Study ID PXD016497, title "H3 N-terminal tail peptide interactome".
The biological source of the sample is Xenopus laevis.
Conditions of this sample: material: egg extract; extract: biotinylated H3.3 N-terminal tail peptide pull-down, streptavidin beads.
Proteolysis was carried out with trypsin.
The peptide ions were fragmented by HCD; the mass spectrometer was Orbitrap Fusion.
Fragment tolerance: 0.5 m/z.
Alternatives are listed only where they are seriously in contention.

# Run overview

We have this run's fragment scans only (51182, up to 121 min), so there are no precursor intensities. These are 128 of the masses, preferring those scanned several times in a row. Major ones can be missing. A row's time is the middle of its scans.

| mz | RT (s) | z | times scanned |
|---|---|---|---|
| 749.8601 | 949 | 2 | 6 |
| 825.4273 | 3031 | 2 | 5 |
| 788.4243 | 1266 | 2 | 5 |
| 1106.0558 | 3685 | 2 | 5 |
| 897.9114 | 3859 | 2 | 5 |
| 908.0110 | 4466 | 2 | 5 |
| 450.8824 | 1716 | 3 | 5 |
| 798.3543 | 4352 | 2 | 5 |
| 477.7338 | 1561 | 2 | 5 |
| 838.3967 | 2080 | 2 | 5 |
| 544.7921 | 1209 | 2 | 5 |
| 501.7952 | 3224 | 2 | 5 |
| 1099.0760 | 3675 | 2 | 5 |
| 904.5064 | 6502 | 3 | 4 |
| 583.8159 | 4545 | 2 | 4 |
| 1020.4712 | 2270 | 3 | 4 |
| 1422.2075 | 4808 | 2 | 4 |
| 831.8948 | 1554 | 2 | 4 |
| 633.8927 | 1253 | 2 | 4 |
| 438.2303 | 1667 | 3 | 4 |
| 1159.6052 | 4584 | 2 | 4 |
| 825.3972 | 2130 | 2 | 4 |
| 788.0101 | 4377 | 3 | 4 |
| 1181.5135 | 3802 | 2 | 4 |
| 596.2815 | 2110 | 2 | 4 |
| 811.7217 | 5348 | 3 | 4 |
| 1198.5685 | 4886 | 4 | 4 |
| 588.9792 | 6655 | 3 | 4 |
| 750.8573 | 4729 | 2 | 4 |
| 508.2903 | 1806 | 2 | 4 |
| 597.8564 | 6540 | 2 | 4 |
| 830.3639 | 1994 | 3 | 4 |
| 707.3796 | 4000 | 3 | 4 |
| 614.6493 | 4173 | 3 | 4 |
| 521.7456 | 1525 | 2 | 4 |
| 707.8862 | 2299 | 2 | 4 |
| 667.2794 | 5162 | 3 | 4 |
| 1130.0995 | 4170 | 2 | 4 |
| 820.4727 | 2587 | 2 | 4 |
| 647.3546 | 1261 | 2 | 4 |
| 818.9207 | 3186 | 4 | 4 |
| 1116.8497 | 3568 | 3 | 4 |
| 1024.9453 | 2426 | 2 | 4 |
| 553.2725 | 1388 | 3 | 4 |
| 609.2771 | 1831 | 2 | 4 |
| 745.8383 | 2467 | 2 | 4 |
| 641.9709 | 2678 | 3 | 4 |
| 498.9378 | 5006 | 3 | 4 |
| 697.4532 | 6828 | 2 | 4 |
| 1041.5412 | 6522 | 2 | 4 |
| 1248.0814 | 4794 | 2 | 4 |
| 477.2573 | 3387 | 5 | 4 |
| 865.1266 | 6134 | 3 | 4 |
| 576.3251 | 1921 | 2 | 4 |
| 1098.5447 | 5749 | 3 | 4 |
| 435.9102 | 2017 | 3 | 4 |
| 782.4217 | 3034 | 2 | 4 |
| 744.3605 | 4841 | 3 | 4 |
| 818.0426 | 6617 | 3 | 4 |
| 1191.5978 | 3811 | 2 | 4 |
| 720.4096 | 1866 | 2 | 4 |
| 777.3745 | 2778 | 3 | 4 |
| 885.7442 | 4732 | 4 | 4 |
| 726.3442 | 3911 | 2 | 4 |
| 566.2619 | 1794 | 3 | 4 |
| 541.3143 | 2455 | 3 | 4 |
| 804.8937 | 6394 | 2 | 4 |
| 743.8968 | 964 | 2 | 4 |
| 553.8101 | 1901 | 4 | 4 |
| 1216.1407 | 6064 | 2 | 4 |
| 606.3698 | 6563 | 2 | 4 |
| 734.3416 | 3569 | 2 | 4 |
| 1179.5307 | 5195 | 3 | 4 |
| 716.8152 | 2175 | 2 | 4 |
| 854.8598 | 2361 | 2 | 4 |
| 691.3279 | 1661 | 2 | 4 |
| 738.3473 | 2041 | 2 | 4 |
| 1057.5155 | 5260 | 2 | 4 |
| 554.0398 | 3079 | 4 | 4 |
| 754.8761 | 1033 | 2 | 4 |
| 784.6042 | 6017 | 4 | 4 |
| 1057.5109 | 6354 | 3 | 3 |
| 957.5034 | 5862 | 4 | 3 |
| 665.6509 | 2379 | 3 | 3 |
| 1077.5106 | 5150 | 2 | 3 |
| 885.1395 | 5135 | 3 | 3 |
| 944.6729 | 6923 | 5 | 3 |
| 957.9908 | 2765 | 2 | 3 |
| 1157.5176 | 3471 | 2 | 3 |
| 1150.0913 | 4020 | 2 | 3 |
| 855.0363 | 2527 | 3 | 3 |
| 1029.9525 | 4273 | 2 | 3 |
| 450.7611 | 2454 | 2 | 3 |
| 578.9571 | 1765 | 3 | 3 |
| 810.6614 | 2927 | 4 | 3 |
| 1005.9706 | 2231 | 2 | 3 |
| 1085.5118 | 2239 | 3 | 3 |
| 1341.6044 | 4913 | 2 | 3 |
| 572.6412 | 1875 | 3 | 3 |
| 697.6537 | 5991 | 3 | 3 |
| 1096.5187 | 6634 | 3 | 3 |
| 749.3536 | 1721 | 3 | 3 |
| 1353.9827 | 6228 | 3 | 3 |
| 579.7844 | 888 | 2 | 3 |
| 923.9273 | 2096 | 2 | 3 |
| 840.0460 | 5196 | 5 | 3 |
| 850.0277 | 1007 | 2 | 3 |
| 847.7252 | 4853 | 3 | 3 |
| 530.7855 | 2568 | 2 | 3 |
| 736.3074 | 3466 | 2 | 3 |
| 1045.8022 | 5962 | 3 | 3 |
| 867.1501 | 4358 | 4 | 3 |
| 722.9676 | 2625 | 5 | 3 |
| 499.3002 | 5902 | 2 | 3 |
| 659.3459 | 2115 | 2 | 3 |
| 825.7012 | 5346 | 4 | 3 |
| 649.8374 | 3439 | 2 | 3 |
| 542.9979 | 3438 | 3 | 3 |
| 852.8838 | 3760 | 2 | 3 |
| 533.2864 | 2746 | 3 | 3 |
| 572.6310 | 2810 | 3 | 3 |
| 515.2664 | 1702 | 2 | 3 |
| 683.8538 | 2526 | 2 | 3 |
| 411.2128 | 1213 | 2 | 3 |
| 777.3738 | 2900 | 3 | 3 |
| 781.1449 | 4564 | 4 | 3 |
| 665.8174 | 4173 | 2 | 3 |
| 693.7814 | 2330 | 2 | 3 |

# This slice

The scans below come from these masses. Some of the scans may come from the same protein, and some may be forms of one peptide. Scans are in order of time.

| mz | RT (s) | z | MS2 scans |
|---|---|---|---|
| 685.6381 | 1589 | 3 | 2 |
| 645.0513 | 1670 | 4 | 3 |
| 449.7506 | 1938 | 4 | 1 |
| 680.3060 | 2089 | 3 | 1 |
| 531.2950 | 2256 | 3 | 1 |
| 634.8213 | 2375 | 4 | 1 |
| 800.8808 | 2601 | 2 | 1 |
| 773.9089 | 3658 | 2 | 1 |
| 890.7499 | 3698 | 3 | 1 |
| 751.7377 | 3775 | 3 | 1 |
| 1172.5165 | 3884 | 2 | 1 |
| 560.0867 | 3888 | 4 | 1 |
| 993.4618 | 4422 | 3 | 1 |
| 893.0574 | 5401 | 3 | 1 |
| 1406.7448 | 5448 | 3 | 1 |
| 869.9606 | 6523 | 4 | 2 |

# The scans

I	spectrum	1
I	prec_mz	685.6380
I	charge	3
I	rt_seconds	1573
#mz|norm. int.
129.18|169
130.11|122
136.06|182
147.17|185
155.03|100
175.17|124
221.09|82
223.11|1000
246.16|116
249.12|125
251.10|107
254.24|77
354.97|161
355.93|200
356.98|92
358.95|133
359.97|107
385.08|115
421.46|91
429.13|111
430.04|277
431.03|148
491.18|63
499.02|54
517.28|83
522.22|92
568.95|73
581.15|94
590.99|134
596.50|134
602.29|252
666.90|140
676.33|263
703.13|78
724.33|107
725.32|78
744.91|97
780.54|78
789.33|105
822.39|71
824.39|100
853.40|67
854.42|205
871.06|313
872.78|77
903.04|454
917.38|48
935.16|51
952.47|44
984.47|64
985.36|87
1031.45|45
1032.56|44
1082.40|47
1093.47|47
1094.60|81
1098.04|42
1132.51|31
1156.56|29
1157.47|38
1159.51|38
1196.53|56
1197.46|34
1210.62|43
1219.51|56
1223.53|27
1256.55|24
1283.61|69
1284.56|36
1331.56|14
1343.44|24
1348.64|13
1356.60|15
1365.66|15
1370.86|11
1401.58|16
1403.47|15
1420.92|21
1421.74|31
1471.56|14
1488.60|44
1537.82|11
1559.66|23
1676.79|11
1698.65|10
Interpretation: SYPGVMHSTNQEEM(+15.99)MAVK
Match probability: 0.60
Alternative assignments: SYPGVMHSTNQEEMM(+15.99)AVK [0.40]
The fragments leave the site open.
Protein: palmitoyl-protein hydrolase (lypla2.S, Q7ZXQ6)
Ions assigned, assuming the first:
| m/z | ion |
|---|---|
| 147.17 | y1 |
| 246.16 | y2 |
| 724.33 | y6 |
| 853.40 | y7 |
| 491.18 | y8^2+ |
| 1196.53 | y10 |
| 1283.61 | y11 |
| 854.42 | y15^2+ |
| 903.04 | y16^2+ |
| 984.47 | y17^2+ |
| 251.10 | b2 |
| 1331.56 | b12 |
| 129.18 | y1-H2O |
| 223.11 | a2 |
| 136.06 | Y immonium |
| 1197.46 | y10 isotope |
| 1284.56 | y11 isotope |

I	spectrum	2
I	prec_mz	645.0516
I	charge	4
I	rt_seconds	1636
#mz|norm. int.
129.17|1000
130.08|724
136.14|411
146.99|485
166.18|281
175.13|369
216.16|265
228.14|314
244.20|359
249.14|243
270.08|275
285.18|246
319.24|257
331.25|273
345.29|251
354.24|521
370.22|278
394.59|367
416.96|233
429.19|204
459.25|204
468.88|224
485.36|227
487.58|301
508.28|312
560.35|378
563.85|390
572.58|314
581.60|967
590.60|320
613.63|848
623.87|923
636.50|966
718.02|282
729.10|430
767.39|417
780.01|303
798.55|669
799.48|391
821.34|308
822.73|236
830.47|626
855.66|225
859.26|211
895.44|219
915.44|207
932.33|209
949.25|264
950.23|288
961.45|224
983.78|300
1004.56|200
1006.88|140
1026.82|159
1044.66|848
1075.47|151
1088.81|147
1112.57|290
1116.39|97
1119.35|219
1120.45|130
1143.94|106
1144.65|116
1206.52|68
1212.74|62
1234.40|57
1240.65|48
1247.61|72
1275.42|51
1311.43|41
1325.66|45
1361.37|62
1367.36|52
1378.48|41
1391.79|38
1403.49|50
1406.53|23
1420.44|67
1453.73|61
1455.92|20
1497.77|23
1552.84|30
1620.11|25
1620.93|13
Interpretation: no confident match

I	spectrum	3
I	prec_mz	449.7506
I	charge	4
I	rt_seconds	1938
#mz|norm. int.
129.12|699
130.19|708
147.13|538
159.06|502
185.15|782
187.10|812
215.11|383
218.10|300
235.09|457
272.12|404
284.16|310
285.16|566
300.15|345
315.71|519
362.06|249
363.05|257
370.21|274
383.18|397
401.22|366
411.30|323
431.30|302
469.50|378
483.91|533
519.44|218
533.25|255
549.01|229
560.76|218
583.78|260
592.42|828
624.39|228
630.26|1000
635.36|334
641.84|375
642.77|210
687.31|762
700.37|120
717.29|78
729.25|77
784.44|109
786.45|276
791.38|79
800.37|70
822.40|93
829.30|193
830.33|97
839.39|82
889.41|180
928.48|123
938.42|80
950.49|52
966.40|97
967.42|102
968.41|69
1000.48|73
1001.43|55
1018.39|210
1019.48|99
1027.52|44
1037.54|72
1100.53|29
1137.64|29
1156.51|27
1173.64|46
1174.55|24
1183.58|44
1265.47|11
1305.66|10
Interpretation: LWTLVSEQTRLNHAK
Match probability: 0.99
Alternative assignments: none close
Protein: Large ribosomal subunit protein uL15 (rpl27a, P47830)
Ions assigned:
| m/z | ion |
|---|---|
| 147.13 | y1 |
| 218.10 | y2 |
| 235.09 | y4^2+ |
| 370.21 | y6^2+ |
| 839.39 | y7 |
| 967.42 | y8 |
| 549.01 | y9^2+ |
| 1183.58 | y10 |
| 592.42 | y10^2+ |
| 641.84 | y11^2+ |
| 300.15 | b2 |
| 401.22 | b3 |
| 700.37 | b6 |
| 829.30 | b7 |
| 129.12 | y1-H2O |
| 950.49 | y8-NH3 |
| 383.18 | b3-H2O |
| 272.12 | a2 |
| 583.78 | y10-NH3^2+ or y10-H2O^2+ |
| 159.06 | W immonium |
| 830.33 | b7 isotope |
| 968.41 | y8 isotope |

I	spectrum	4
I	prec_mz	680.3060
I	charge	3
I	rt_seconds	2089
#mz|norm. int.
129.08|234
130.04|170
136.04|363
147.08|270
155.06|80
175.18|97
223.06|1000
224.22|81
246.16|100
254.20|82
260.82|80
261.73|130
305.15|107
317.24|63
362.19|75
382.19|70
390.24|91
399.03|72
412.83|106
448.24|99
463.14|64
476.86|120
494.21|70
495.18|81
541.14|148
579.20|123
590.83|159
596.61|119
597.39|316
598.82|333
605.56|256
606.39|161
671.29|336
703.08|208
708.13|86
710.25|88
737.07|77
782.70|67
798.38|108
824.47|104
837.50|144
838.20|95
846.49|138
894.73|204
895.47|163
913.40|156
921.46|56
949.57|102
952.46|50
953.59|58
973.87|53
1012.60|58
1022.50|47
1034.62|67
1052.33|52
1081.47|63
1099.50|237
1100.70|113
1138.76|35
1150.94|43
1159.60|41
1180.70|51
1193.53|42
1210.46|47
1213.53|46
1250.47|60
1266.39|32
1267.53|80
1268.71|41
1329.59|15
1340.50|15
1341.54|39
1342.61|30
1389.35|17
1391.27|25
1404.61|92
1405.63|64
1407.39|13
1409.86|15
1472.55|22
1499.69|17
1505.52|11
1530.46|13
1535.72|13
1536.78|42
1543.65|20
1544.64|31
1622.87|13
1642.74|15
Interpretation: SYPGVMHSTNQEEMMAVK
Match probability: 0.99
Alternative assignments: none close
Protein: palmitoyl-protein hydrolase (lypla2.S, Q7ZXQ6)
Ions assigned:
| m/z | ion |
|---|---|
| 147.08 | y1 |
| 246.16 | y2 |
| 317.24 | y3 |
| 448.24 | y4 |
| 579.20 | y5 |
| 708.13 | y6 |
| 837.50 | y7 |
| 1180.70 | y10 |
| 590.83 | y10^2+ |
| 1267.53 | y11 |
| 1404.61 | y12 |
| 703.08 | y12^2+ |
| 1535.72 | y13 |
| 846.49 | y15^2+ |
| 894.73 | y16^2+ |
| 597.39 | y16^3+ |
| 129.08 | y1-H2O |
| 1250.47 | y11-NH3 |
| 223.06 | a2 |
| 136.04 | Y immonium |
| 1268.71 | y11 isotope |
| 1405.63 | y12 isotope |

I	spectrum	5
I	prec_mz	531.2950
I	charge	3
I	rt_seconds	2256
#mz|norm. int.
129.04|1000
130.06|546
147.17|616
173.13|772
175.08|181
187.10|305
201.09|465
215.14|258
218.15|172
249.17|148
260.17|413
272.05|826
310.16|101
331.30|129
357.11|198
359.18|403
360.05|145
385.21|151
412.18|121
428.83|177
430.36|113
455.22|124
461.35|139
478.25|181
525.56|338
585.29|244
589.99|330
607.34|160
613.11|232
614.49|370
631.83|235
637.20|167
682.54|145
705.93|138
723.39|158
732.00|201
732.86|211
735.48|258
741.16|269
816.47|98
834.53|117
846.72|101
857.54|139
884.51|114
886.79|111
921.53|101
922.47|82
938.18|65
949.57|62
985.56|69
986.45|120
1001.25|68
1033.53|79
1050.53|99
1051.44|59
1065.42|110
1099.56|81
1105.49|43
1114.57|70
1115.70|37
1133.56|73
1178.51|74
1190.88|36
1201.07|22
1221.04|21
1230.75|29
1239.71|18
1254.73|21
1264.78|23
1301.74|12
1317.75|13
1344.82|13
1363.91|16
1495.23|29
Interpretation: KGNEIESVKEFLAK
Match probability: 0.99
Alternative assignments: none close
Protein: cAMP-dependent protein kinase (Q90WN2)
Ions assigned:
| m/z | ion |
|---|---|
| 147.17 | y1 |
| 218.15 | y2 |
| 331.30 | y3 |
| 478.25 | y4 |
| 607.34 | y5 |
| 735.48 | y6 |
| 834.53 | y7 |
| 921.53 | y8 |
| 1050.53 | y9 |
| 732.86 | y13^2+ |
| 215.14 | b4^2+ |
| 857.54 | b8 |
| 985.56 | b9 |
| 1114.57 | b10 |
| 129.04 | y1-H2O |
| 201.09 | y2-NH3 |
| 816.47 | y7-H2O |
| 1033.53 | y9-NH3 |
| 412.18 | b4-NH3 |
| 272.05 | a3 or b5^2+ |
| 461.35 | y8^2+ or y4-NH3 |
| 723.39 | b13^2+ or y13-H2O^2+ |
| 1051.44 | y9 isotope |
| 1115.70 | b10 isotope |

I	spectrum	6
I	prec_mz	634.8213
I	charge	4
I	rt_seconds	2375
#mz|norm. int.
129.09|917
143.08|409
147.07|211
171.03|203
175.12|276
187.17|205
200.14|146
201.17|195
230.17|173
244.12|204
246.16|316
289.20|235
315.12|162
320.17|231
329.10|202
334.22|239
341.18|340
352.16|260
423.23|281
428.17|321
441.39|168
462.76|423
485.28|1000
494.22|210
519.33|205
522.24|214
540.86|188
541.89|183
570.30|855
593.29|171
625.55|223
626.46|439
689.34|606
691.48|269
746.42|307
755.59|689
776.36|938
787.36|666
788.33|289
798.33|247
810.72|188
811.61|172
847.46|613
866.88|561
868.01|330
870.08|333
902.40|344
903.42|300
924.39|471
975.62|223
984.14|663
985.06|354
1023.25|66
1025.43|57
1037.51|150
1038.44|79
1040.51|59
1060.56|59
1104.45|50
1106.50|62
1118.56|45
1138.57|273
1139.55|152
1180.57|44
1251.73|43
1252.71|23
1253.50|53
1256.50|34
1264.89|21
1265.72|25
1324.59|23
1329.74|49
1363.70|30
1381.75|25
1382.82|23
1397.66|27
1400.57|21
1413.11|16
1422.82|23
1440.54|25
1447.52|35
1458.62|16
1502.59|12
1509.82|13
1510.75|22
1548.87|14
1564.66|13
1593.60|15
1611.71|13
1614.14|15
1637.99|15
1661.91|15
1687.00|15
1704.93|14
Interpretation: KMLQHYLQIKNGESM(+15.99)SSTATPR
Match probability: 0.98
Alternative assignments: none close
Protein: Nucleoporin NUP188 (nup188.S, A0A1L8F1N1)
Ions assigned:
| m/z | ion |
|---|---|
| 175.12 | y1 |
| 570.30 | y11^2+ |
| 1253.50 | y12 |
| 1381.75 | y13 |
| 691.48 | y13^2+ |
| 320.17 | b5^2+ |
| 522.24 | b8^2+ |
| 1397.66 | b11 |
| 1363.70 | y13-H2O |
| 1025.43 | b8-NH3 |
| 1138.57 | b9-NH3 |
| 1265.72 | b10-H2O |
| 187.17 | b3^2+ or y3^2+ |
| 1382.82 | y13 isotope |

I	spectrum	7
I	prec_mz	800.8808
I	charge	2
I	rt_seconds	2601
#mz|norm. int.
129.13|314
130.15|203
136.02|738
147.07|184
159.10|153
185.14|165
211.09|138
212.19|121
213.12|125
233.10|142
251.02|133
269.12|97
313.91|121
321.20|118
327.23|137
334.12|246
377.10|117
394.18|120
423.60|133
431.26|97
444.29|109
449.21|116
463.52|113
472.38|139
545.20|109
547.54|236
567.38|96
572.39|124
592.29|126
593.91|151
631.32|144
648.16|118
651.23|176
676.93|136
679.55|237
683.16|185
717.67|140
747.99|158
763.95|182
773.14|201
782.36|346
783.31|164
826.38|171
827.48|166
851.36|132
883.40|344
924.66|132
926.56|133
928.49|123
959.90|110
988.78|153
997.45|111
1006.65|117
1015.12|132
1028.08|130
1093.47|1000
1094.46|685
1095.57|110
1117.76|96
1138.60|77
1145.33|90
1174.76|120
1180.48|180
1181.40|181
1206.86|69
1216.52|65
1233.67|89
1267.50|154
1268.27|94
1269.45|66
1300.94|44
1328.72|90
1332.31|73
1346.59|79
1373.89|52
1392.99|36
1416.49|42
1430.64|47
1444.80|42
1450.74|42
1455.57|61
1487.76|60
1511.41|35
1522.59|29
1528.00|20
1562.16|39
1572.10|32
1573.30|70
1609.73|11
Interpretation: IGYSSPLTMSDQSSK
Match probability: 0.99
Alternative assignments: none close
Protein: long-chain-fatty-acid--CoA ligase (acsl4.L, A0A8J0TGS4)
Ions assigned:
| m/z | ion |
|---|---|
| 147.07 | y1 |
| 321.20 | y3 |
| 449.21 | y4 |
| 651.23 | y6 |
| 782.36 | y7 |
| 883.40 | y8 |
| 1093.47 | y10 |
| 1180.48 | y11 |
| 1267.50 | y12 |
| 1430.64 | y13 |
| 1487.76 | y14 |
| 334.12 | b3 |
| 129.13 | y1-H2O |
| 431.26 | y4-H2O |
| 136.02 | Y immonium |
| 783.31 | y7 isotope |
| 1094.46 | y10 isotope |

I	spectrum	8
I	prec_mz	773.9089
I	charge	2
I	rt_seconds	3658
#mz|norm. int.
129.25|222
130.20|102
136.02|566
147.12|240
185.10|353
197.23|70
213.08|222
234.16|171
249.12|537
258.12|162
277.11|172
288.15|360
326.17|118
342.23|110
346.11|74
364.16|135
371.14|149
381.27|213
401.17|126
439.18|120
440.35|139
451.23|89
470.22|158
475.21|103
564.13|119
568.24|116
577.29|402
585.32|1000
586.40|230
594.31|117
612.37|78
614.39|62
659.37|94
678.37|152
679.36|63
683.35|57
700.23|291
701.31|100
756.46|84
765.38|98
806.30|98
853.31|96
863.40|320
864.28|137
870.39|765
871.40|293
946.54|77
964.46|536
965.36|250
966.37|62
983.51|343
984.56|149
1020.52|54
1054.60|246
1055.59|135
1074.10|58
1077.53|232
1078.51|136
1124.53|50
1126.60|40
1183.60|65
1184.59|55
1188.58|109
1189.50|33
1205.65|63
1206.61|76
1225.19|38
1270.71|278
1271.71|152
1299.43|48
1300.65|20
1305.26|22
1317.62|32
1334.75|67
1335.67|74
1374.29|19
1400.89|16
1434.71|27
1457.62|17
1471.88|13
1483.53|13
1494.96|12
Interpretation: LYSEALGIDPNNIK
Match probability: 0.99
Alternative assignments: none close
Protein: DnaJ homolog subfamily C member 7 (dnajc7.L, A0A1L8ERN9)
Ions assigned:
| m/z | ion |
|---|---|
| 147.12 | y1 |
| 585.32 | y5 |
| 700.23 | y6 |
| 870.39 | y8 |
| 983.51 | y9 |
| 1054.60 | y10 |
| 1183.60 | y11 |
| 1270.71 | y12 |
| 277.11 | b2 |
| 364.16 | b3 |
| 564.13 | b5 |
| 470.22 | y4-H2O |
| 568.24 | y5-NH3 |
| 683.35 | y6-NH3 |
| 346.11 | b3-H2O |
| 475.21 | b4-H2O |
| 659.37 | b6-H2O |
| 249.12 | a2 |
| 136.02 | Y immonium |
| 586.40 | y5 isotope |
| 701.31 | y6 isotope |
| 871.40 | y8 isotope |
| 984.56 | y9 isotope |
| 1055.59 | y10 isotope |
| 1184.59 | y11 isotope |
| 1271.71 | y12 isotope |

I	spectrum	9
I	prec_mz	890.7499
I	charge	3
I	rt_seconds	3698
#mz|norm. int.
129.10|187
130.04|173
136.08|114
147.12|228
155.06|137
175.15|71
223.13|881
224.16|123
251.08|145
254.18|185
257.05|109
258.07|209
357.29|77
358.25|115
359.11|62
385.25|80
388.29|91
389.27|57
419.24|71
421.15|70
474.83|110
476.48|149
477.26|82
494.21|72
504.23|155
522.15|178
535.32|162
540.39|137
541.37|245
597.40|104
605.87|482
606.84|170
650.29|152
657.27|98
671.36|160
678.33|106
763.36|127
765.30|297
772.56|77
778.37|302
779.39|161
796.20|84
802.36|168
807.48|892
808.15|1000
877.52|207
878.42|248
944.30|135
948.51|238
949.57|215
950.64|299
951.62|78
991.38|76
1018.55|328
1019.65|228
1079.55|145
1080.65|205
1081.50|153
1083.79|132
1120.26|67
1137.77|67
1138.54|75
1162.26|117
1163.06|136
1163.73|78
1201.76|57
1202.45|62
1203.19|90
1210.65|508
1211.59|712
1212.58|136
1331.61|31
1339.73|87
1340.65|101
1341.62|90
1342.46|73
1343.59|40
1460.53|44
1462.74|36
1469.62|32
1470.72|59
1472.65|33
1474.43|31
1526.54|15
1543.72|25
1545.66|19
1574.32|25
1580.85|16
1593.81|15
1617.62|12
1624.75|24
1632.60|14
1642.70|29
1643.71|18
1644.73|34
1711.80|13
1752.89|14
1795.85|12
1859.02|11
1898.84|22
Compared with scan 4, the neutral mass is about 631.33 Da heavier. Recurring here: scan 4's y1. Moved by the same mass: that scan's y2 to 877.52 (y7 here), y3 to 948.51 (y8 here), y4 to 1079.55 (y9 here), y5 to 1210.65 (y10 here), y6 to 1339.73 (y11 here).
Interpretation: SYPGVMHSTNQEEMMAVKDFLQK
Match probability: 0.99
Alternative assignments: none close
Protein: palmitoyl-protein hydrolase (lypla2.S, Q7ZXQ6)
Ions assigned:
| m/z | ion |
|---|---|
| 147.12 | y1 |
| 388.29 | y3 |
| 535.32 | y4 |
| 650.29 | y5 |
| 778.37 | y6 |
| 877.52 | y7 |
| 948.51 | y8 |
| 474.83 | y8^2+ |
| 1079.55 | y9 |
| 540.39 | y9^2+ |
| 1210.65 | y10 |
| 605.87 | y10^2+ |
| 1339.73 | y11 |
| 1898.84 | y16 |
| 1018.55 | y17^2+ |
| 1162.26 | y20^2+ |
| 807.48 | y21^3+ |
| 251.08 | b2 |
| 504.23 | b5 |
| 1202.45 | b11 |
| 1331.61 | b12 |
| 1460.53 | b13 |
| 796.20 | b14^2+ |
| 129.10 | y1-H2O |
| 258.07 | y2-NH3 |
| 1201.76 | y21-H2O^2+ |
| 657.27 | b12-H2O^2+ |
| 223.13 | a2 |
| 136.08 | Y immonium |
| 779.39 | y6 isotope |

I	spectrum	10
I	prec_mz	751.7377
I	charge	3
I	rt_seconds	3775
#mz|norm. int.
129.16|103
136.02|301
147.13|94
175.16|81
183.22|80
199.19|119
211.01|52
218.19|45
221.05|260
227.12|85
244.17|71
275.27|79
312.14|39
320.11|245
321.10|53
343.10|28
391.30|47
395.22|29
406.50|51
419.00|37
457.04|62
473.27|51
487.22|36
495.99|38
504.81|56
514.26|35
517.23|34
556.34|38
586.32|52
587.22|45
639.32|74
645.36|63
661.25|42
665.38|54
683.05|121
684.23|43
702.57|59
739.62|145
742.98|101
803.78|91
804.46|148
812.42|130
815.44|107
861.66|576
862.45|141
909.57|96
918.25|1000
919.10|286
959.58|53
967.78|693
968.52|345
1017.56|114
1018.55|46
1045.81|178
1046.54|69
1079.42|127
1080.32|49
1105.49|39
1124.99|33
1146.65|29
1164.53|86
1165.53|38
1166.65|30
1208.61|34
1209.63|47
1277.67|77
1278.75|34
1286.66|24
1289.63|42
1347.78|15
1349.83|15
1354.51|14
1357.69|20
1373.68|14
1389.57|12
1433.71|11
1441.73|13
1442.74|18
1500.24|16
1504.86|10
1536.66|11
Interpretation: YGVVLDEIRPNANPELQAVR
Match probability: 0.99
Alternative assignments: none close
Protein: Coatomer subunit epsilon (cope.S, Q6GR46)
Ions assigned:
| m/z | ion |
|---|---|
| 175.16 | y1 |
| 473.27 | y4 |
| 586.32 | y5 |
| 812.42 | y7 |
| 556.34 | y10^2+ |
| 1208.61 | y11 |
| 683.05 | y12^2+ |
| 739.62 | y13^2+ |
| 803.78 | y14^2+ |
| 861.66 | y15^2+ |
| 918.25 | y16^2+ |
| 967.78 | y17^2+ |
| 1045.81 | y19^2+ |
| 221.05 | b2 |
| 320.11 | b3 |
| 419.00 | b4 |
| 1441.73 | b13 |
| 514.26 | b5-H2O |
| 1017.56 | y18^2+ or a9 |
| 136.02 | Y immonium |

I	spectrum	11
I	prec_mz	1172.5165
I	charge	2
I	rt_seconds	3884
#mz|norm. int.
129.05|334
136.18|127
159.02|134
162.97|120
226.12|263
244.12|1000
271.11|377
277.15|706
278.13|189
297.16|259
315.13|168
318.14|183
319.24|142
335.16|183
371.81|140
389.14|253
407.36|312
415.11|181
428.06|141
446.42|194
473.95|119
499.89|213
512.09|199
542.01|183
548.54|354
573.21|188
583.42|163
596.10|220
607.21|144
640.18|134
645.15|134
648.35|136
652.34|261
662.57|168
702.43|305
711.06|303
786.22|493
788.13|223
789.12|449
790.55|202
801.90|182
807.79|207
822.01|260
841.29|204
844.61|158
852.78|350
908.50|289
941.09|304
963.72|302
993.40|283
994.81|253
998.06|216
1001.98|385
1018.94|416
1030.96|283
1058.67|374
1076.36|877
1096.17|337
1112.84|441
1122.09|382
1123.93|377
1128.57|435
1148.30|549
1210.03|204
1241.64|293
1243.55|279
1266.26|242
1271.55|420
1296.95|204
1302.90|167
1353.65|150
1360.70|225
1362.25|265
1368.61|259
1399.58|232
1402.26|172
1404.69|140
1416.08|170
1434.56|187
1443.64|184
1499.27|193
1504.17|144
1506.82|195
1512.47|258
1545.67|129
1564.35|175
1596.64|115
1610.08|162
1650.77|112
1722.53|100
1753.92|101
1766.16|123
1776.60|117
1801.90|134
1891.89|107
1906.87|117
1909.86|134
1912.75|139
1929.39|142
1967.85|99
Interpretation: not identified

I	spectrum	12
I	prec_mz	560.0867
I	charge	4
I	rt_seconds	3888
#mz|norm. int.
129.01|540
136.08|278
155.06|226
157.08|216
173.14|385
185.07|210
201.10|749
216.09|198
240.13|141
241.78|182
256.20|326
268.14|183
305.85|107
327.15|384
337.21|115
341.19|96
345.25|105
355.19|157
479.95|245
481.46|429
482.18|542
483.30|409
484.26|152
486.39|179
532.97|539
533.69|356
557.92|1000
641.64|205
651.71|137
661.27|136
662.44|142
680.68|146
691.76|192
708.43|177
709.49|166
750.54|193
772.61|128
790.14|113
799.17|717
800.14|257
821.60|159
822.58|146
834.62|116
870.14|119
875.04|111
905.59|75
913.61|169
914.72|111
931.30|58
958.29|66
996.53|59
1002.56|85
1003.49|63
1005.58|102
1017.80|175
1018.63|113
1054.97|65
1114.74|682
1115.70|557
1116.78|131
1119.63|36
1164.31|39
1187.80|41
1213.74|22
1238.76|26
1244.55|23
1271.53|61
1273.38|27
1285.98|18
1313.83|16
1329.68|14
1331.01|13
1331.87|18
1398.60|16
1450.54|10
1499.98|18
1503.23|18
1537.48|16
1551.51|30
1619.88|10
Interpretation: EALPSAAPGISKPPVLLLHGIR as its M+1 isotope
Match probability: 0.99
Alternative assignments: none close
Protein: Putative protein-lysine deacylase ABHD14B (abhd14b.L, Q6PH88)
Ions assigned:
| m/z | ion |
|---|---|
| 345.25 | y3 |
| 482.18 | y4 |
| 241.78 | y4^2+ |
| 1017.80 | y9 |
| 1114.74 | y10 |
| 557.92 | y10^2+ |
| 1499.98 | y14 |
| 750.54 | y14^2+ |
| 799.17 | y15^2+ |
| 532.97 | y15^3+ |
| 834.62 | y16^2+ |
| 870.14 | y17^2+ |
| 913.61 | y18^2+ |
| 201.10 | b2 |
| 157.08 | y1-H2O |
| 327.15 | y3-H2O |
| 790.14 | y15-H2O^2+ |
| 173.14 | a2 |
| 708.43 | y6 or b15^2+ |
| 821.60 | y7 or b17^2+ |
| 1115.70 | y10 isotope |

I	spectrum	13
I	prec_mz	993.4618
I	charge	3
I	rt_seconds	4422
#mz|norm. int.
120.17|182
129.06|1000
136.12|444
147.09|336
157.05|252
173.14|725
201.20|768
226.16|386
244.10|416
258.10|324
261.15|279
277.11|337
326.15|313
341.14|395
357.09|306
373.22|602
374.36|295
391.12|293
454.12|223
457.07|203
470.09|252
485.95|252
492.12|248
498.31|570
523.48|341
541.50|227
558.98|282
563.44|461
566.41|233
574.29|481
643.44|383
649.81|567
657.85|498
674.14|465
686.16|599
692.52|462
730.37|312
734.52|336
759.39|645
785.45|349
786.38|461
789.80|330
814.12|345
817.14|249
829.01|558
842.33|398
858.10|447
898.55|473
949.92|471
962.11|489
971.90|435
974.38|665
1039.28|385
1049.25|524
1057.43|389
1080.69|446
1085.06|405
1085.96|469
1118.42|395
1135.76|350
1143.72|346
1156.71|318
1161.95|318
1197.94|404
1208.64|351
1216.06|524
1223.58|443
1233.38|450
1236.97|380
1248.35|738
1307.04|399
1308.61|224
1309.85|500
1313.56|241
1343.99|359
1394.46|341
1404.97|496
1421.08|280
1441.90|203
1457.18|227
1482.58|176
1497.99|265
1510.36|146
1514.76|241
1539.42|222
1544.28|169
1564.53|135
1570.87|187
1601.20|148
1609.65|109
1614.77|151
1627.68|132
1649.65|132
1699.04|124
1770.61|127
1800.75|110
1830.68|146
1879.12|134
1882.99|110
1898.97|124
Interpretation: SLFENTEEESLQIDEMHSVPVAETDK as its M+1 isotope
Match probability: 0.98
Alternative assignments: none close
Protein: Disks large-associated protein 5 isoform X1 (dlgap5.S, A0A8J0TQ27)
Ions assigned:
| m/z | ion |
|---|---|
| 147.09 | y1 |
| 492.12 | y4 |
| 563.44 | y5 |
| 759.39 | y7 |
| 1570.87 | y14 |
| 1699.04 | y15 |
| 1898.97 | y17 |
| 949.92 | y17^2+ |
| 1143.72 | y20^2+ |
| 201.20 | b2 |
| 692.52 | b6 |
| 173.14 | a2 |
| 120.17 | F immonium |

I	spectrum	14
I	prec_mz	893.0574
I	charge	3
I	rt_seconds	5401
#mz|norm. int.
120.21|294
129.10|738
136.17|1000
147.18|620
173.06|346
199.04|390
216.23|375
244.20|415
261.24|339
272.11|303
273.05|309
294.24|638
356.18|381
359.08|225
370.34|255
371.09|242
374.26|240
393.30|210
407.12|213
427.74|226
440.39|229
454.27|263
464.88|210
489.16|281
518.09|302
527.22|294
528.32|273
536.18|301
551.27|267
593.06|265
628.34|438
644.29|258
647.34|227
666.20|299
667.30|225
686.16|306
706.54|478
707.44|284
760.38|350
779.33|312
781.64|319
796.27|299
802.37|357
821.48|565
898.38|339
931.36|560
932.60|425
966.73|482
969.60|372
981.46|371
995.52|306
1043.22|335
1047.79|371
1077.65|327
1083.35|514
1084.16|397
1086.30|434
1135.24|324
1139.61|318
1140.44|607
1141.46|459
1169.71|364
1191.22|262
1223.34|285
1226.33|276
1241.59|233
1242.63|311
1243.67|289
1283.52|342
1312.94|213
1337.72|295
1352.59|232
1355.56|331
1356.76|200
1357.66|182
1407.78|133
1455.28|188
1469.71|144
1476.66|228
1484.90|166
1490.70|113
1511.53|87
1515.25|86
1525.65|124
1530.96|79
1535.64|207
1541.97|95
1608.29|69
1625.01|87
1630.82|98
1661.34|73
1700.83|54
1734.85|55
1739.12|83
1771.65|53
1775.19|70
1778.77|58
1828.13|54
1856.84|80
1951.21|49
Interpretation: YDSGQDLEEDGLNTGDFDANNIFK
Match probability: 0.99
Alternative assignments: none close
Protein: DnaJ homolog subfamily C member 7 (dnajc7.L, A0A1L8ERN9)
Ions assigned:
| m/z | ion |
|---|---|
| 147.18 | y1 |
| 294.24 | y2 |
| 407.12 | y3 |
| 706.54 | y6 |
| 821.48 | y7 |
| 1083.35 | y9 |
| 1140.44 | y10 |
| 1241.59 | y11 |
| 1355.56 | y12 |
| 1525.65 | y14 |
| 551.27 | b5 |
| 666.20 | b6 |
| 779.33 | b7 |
| 1856.84 | b17 |
| 129.10 | y1-H2O |
| 1191.22 | y22-H2O^2+ |
| 760.38 | b14-H2O^2+ |
| 261.24 | y4^2+ or b2-H2O |
| 120.21 | F immonium |
| 136.17 | Y immonium |
| 707.44 | y6 isotope |
| 1084.16 | y9 isotope |
| 1141.46 | y10 isotope |

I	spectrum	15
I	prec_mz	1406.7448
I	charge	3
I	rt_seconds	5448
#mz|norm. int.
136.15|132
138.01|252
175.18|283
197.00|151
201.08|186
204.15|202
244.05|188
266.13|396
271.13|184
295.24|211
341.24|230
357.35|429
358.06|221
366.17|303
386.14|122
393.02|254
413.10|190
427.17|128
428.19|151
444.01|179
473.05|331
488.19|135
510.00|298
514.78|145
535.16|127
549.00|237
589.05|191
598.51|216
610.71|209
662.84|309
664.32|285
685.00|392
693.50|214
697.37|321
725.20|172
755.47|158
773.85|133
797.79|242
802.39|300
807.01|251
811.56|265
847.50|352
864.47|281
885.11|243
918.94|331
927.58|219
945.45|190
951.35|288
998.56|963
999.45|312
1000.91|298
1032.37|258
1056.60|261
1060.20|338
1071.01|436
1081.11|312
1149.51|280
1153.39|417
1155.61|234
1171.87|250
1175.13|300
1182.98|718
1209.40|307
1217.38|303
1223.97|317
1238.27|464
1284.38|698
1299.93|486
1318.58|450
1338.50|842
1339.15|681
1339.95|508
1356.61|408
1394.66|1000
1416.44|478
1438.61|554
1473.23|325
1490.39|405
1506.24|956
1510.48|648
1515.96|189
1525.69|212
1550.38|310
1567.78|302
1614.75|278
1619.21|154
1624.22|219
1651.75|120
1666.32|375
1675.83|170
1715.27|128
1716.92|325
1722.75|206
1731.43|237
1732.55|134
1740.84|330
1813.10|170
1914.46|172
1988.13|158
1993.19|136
Interpretation: not identified

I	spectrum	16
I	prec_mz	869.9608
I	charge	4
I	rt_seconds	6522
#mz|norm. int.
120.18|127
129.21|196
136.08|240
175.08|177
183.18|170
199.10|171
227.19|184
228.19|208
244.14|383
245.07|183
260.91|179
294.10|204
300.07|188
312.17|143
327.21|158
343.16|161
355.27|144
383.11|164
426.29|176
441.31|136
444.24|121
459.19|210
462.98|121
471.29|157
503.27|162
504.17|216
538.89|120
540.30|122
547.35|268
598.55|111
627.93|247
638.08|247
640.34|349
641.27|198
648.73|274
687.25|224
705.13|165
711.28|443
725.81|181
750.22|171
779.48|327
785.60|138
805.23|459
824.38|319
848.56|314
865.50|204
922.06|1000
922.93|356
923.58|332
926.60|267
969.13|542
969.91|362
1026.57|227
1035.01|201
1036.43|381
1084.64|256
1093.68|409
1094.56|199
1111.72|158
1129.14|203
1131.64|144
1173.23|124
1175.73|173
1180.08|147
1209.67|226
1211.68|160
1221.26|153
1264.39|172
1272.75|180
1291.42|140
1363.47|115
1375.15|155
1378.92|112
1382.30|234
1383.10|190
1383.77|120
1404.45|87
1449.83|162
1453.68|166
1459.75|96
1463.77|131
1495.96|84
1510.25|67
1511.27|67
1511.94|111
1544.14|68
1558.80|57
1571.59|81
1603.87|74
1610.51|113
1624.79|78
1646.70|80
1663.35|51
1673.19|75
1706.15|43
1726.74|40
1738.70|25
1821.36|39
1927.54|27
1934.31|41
Interpretation: SGVQSIAAPSGSAADKVVIDACNELGIVLAHTNLR
Match probability: 0.90
Alternative assignments: none close
Protein: Bifunctional purine biosynthesis protein ATIC (LOC443576, Q6ING0)
Ions assigned:
| m/z | ion |
|---|---|
| 175.08 | y1 |
| 503.27 | y4 |
| 640.34 | y5 |
| 711.28 | y6 |
| 824.38 | y7 |
| 923.58 | y8 |
| 1036.43 | y9 |
| 1093.68 | y10 |
| 547.35 | y10^2+ |
| 1449.83 | y13 |
| 926.60 | y17^2+ |
| 1382.30 | y27^2+ |
| 922.06 | y27^3+ |
| 1453.68 | y29^2+ |
| 969.13 | y29^3+ |
| 1510.25 | y30^2+ |
| 1111.72 | y33^3+ |
| 244.14 | b3 |
| 459.19 | b5 |
| 1221.26 | b26^2+ |
| 1383.77 | b29^2+ |
| 1544.14 | y31-H2O^2+ |
| 865.50 | p-H2O^4+ |
| 1094.56 | y10 isotope |

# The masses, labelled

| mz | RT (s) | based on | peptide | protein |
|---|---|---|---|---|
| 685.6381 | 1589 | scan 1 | SYPGVMHSTNQEEM(+15.99)MAVK (site uncertain) | lypla2.S |
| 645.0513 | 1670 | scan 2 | unassigned | - |
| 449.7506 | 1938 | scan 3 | LWTLVSEQTRLNHAK | rpl27a |
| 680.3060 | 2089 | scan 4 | SYPGVMHSTNQEEMMAVK | lypla2.S |
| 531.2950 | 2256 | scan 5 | KGNEIESVKEFLAK | cAMP-dependent protein kinase (Q90WN2) |
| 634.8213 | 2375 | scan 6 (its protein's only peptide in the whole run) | KMLQHYLQIKNGESM(+15.99)SSTATPR | nup188.S (rests on one peptide) |
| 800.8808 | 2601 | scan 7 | IGYSSPLTMSDQSSK | acsl4.L |
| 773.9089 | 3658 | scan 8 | LYSEALGIDPNNIK | dnajc7.L |
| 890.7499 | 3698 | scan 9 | SYPGVMHSTNQEEMMAVKDFLQK | lypla2.S |
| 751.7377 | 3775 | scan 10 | YGVVLDEIRPNANPELQAVR | cope.S |
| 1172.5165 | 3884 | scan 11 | unassigned | - |
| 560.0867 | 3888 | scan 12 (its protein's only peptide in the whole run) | EALPSAAPGISKPPVLLLHGIR as its M+1 isotope | abhd14b.L (rests on one peptide) |
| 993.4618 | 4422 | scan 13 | SLFENTEEESLQIDEMHSVPVAETDK as its M+1 isotope | dlgap5.S |
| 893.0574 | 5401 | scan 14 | YDSGQDLEEDGLNTGDFDANNIFK | dnajc7.L |
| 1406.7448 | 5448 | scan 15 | unassigned | - |
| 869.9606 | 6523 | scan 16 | SGVQSIAAPSGSAADKVVIDACNELGIVLAHTNLR | Bifunctional purine biosynthesis protein ATIC (Q6ING0) |

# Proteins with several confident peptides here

- Scans 1, 4 and 9: 2 peptides of palmitoyl-protein hydrolase (lypla2.S, Q7ZXQ6). These scans cover residues 204-226 of its 231 residues.
- Scans 8 and 14: 2 peptides of DnaJ homolog subfamily C member 7 (dnajc7.L, A0A1L8ERN9). These scans cover residues 277-290 and 446-469 of its 493 residues.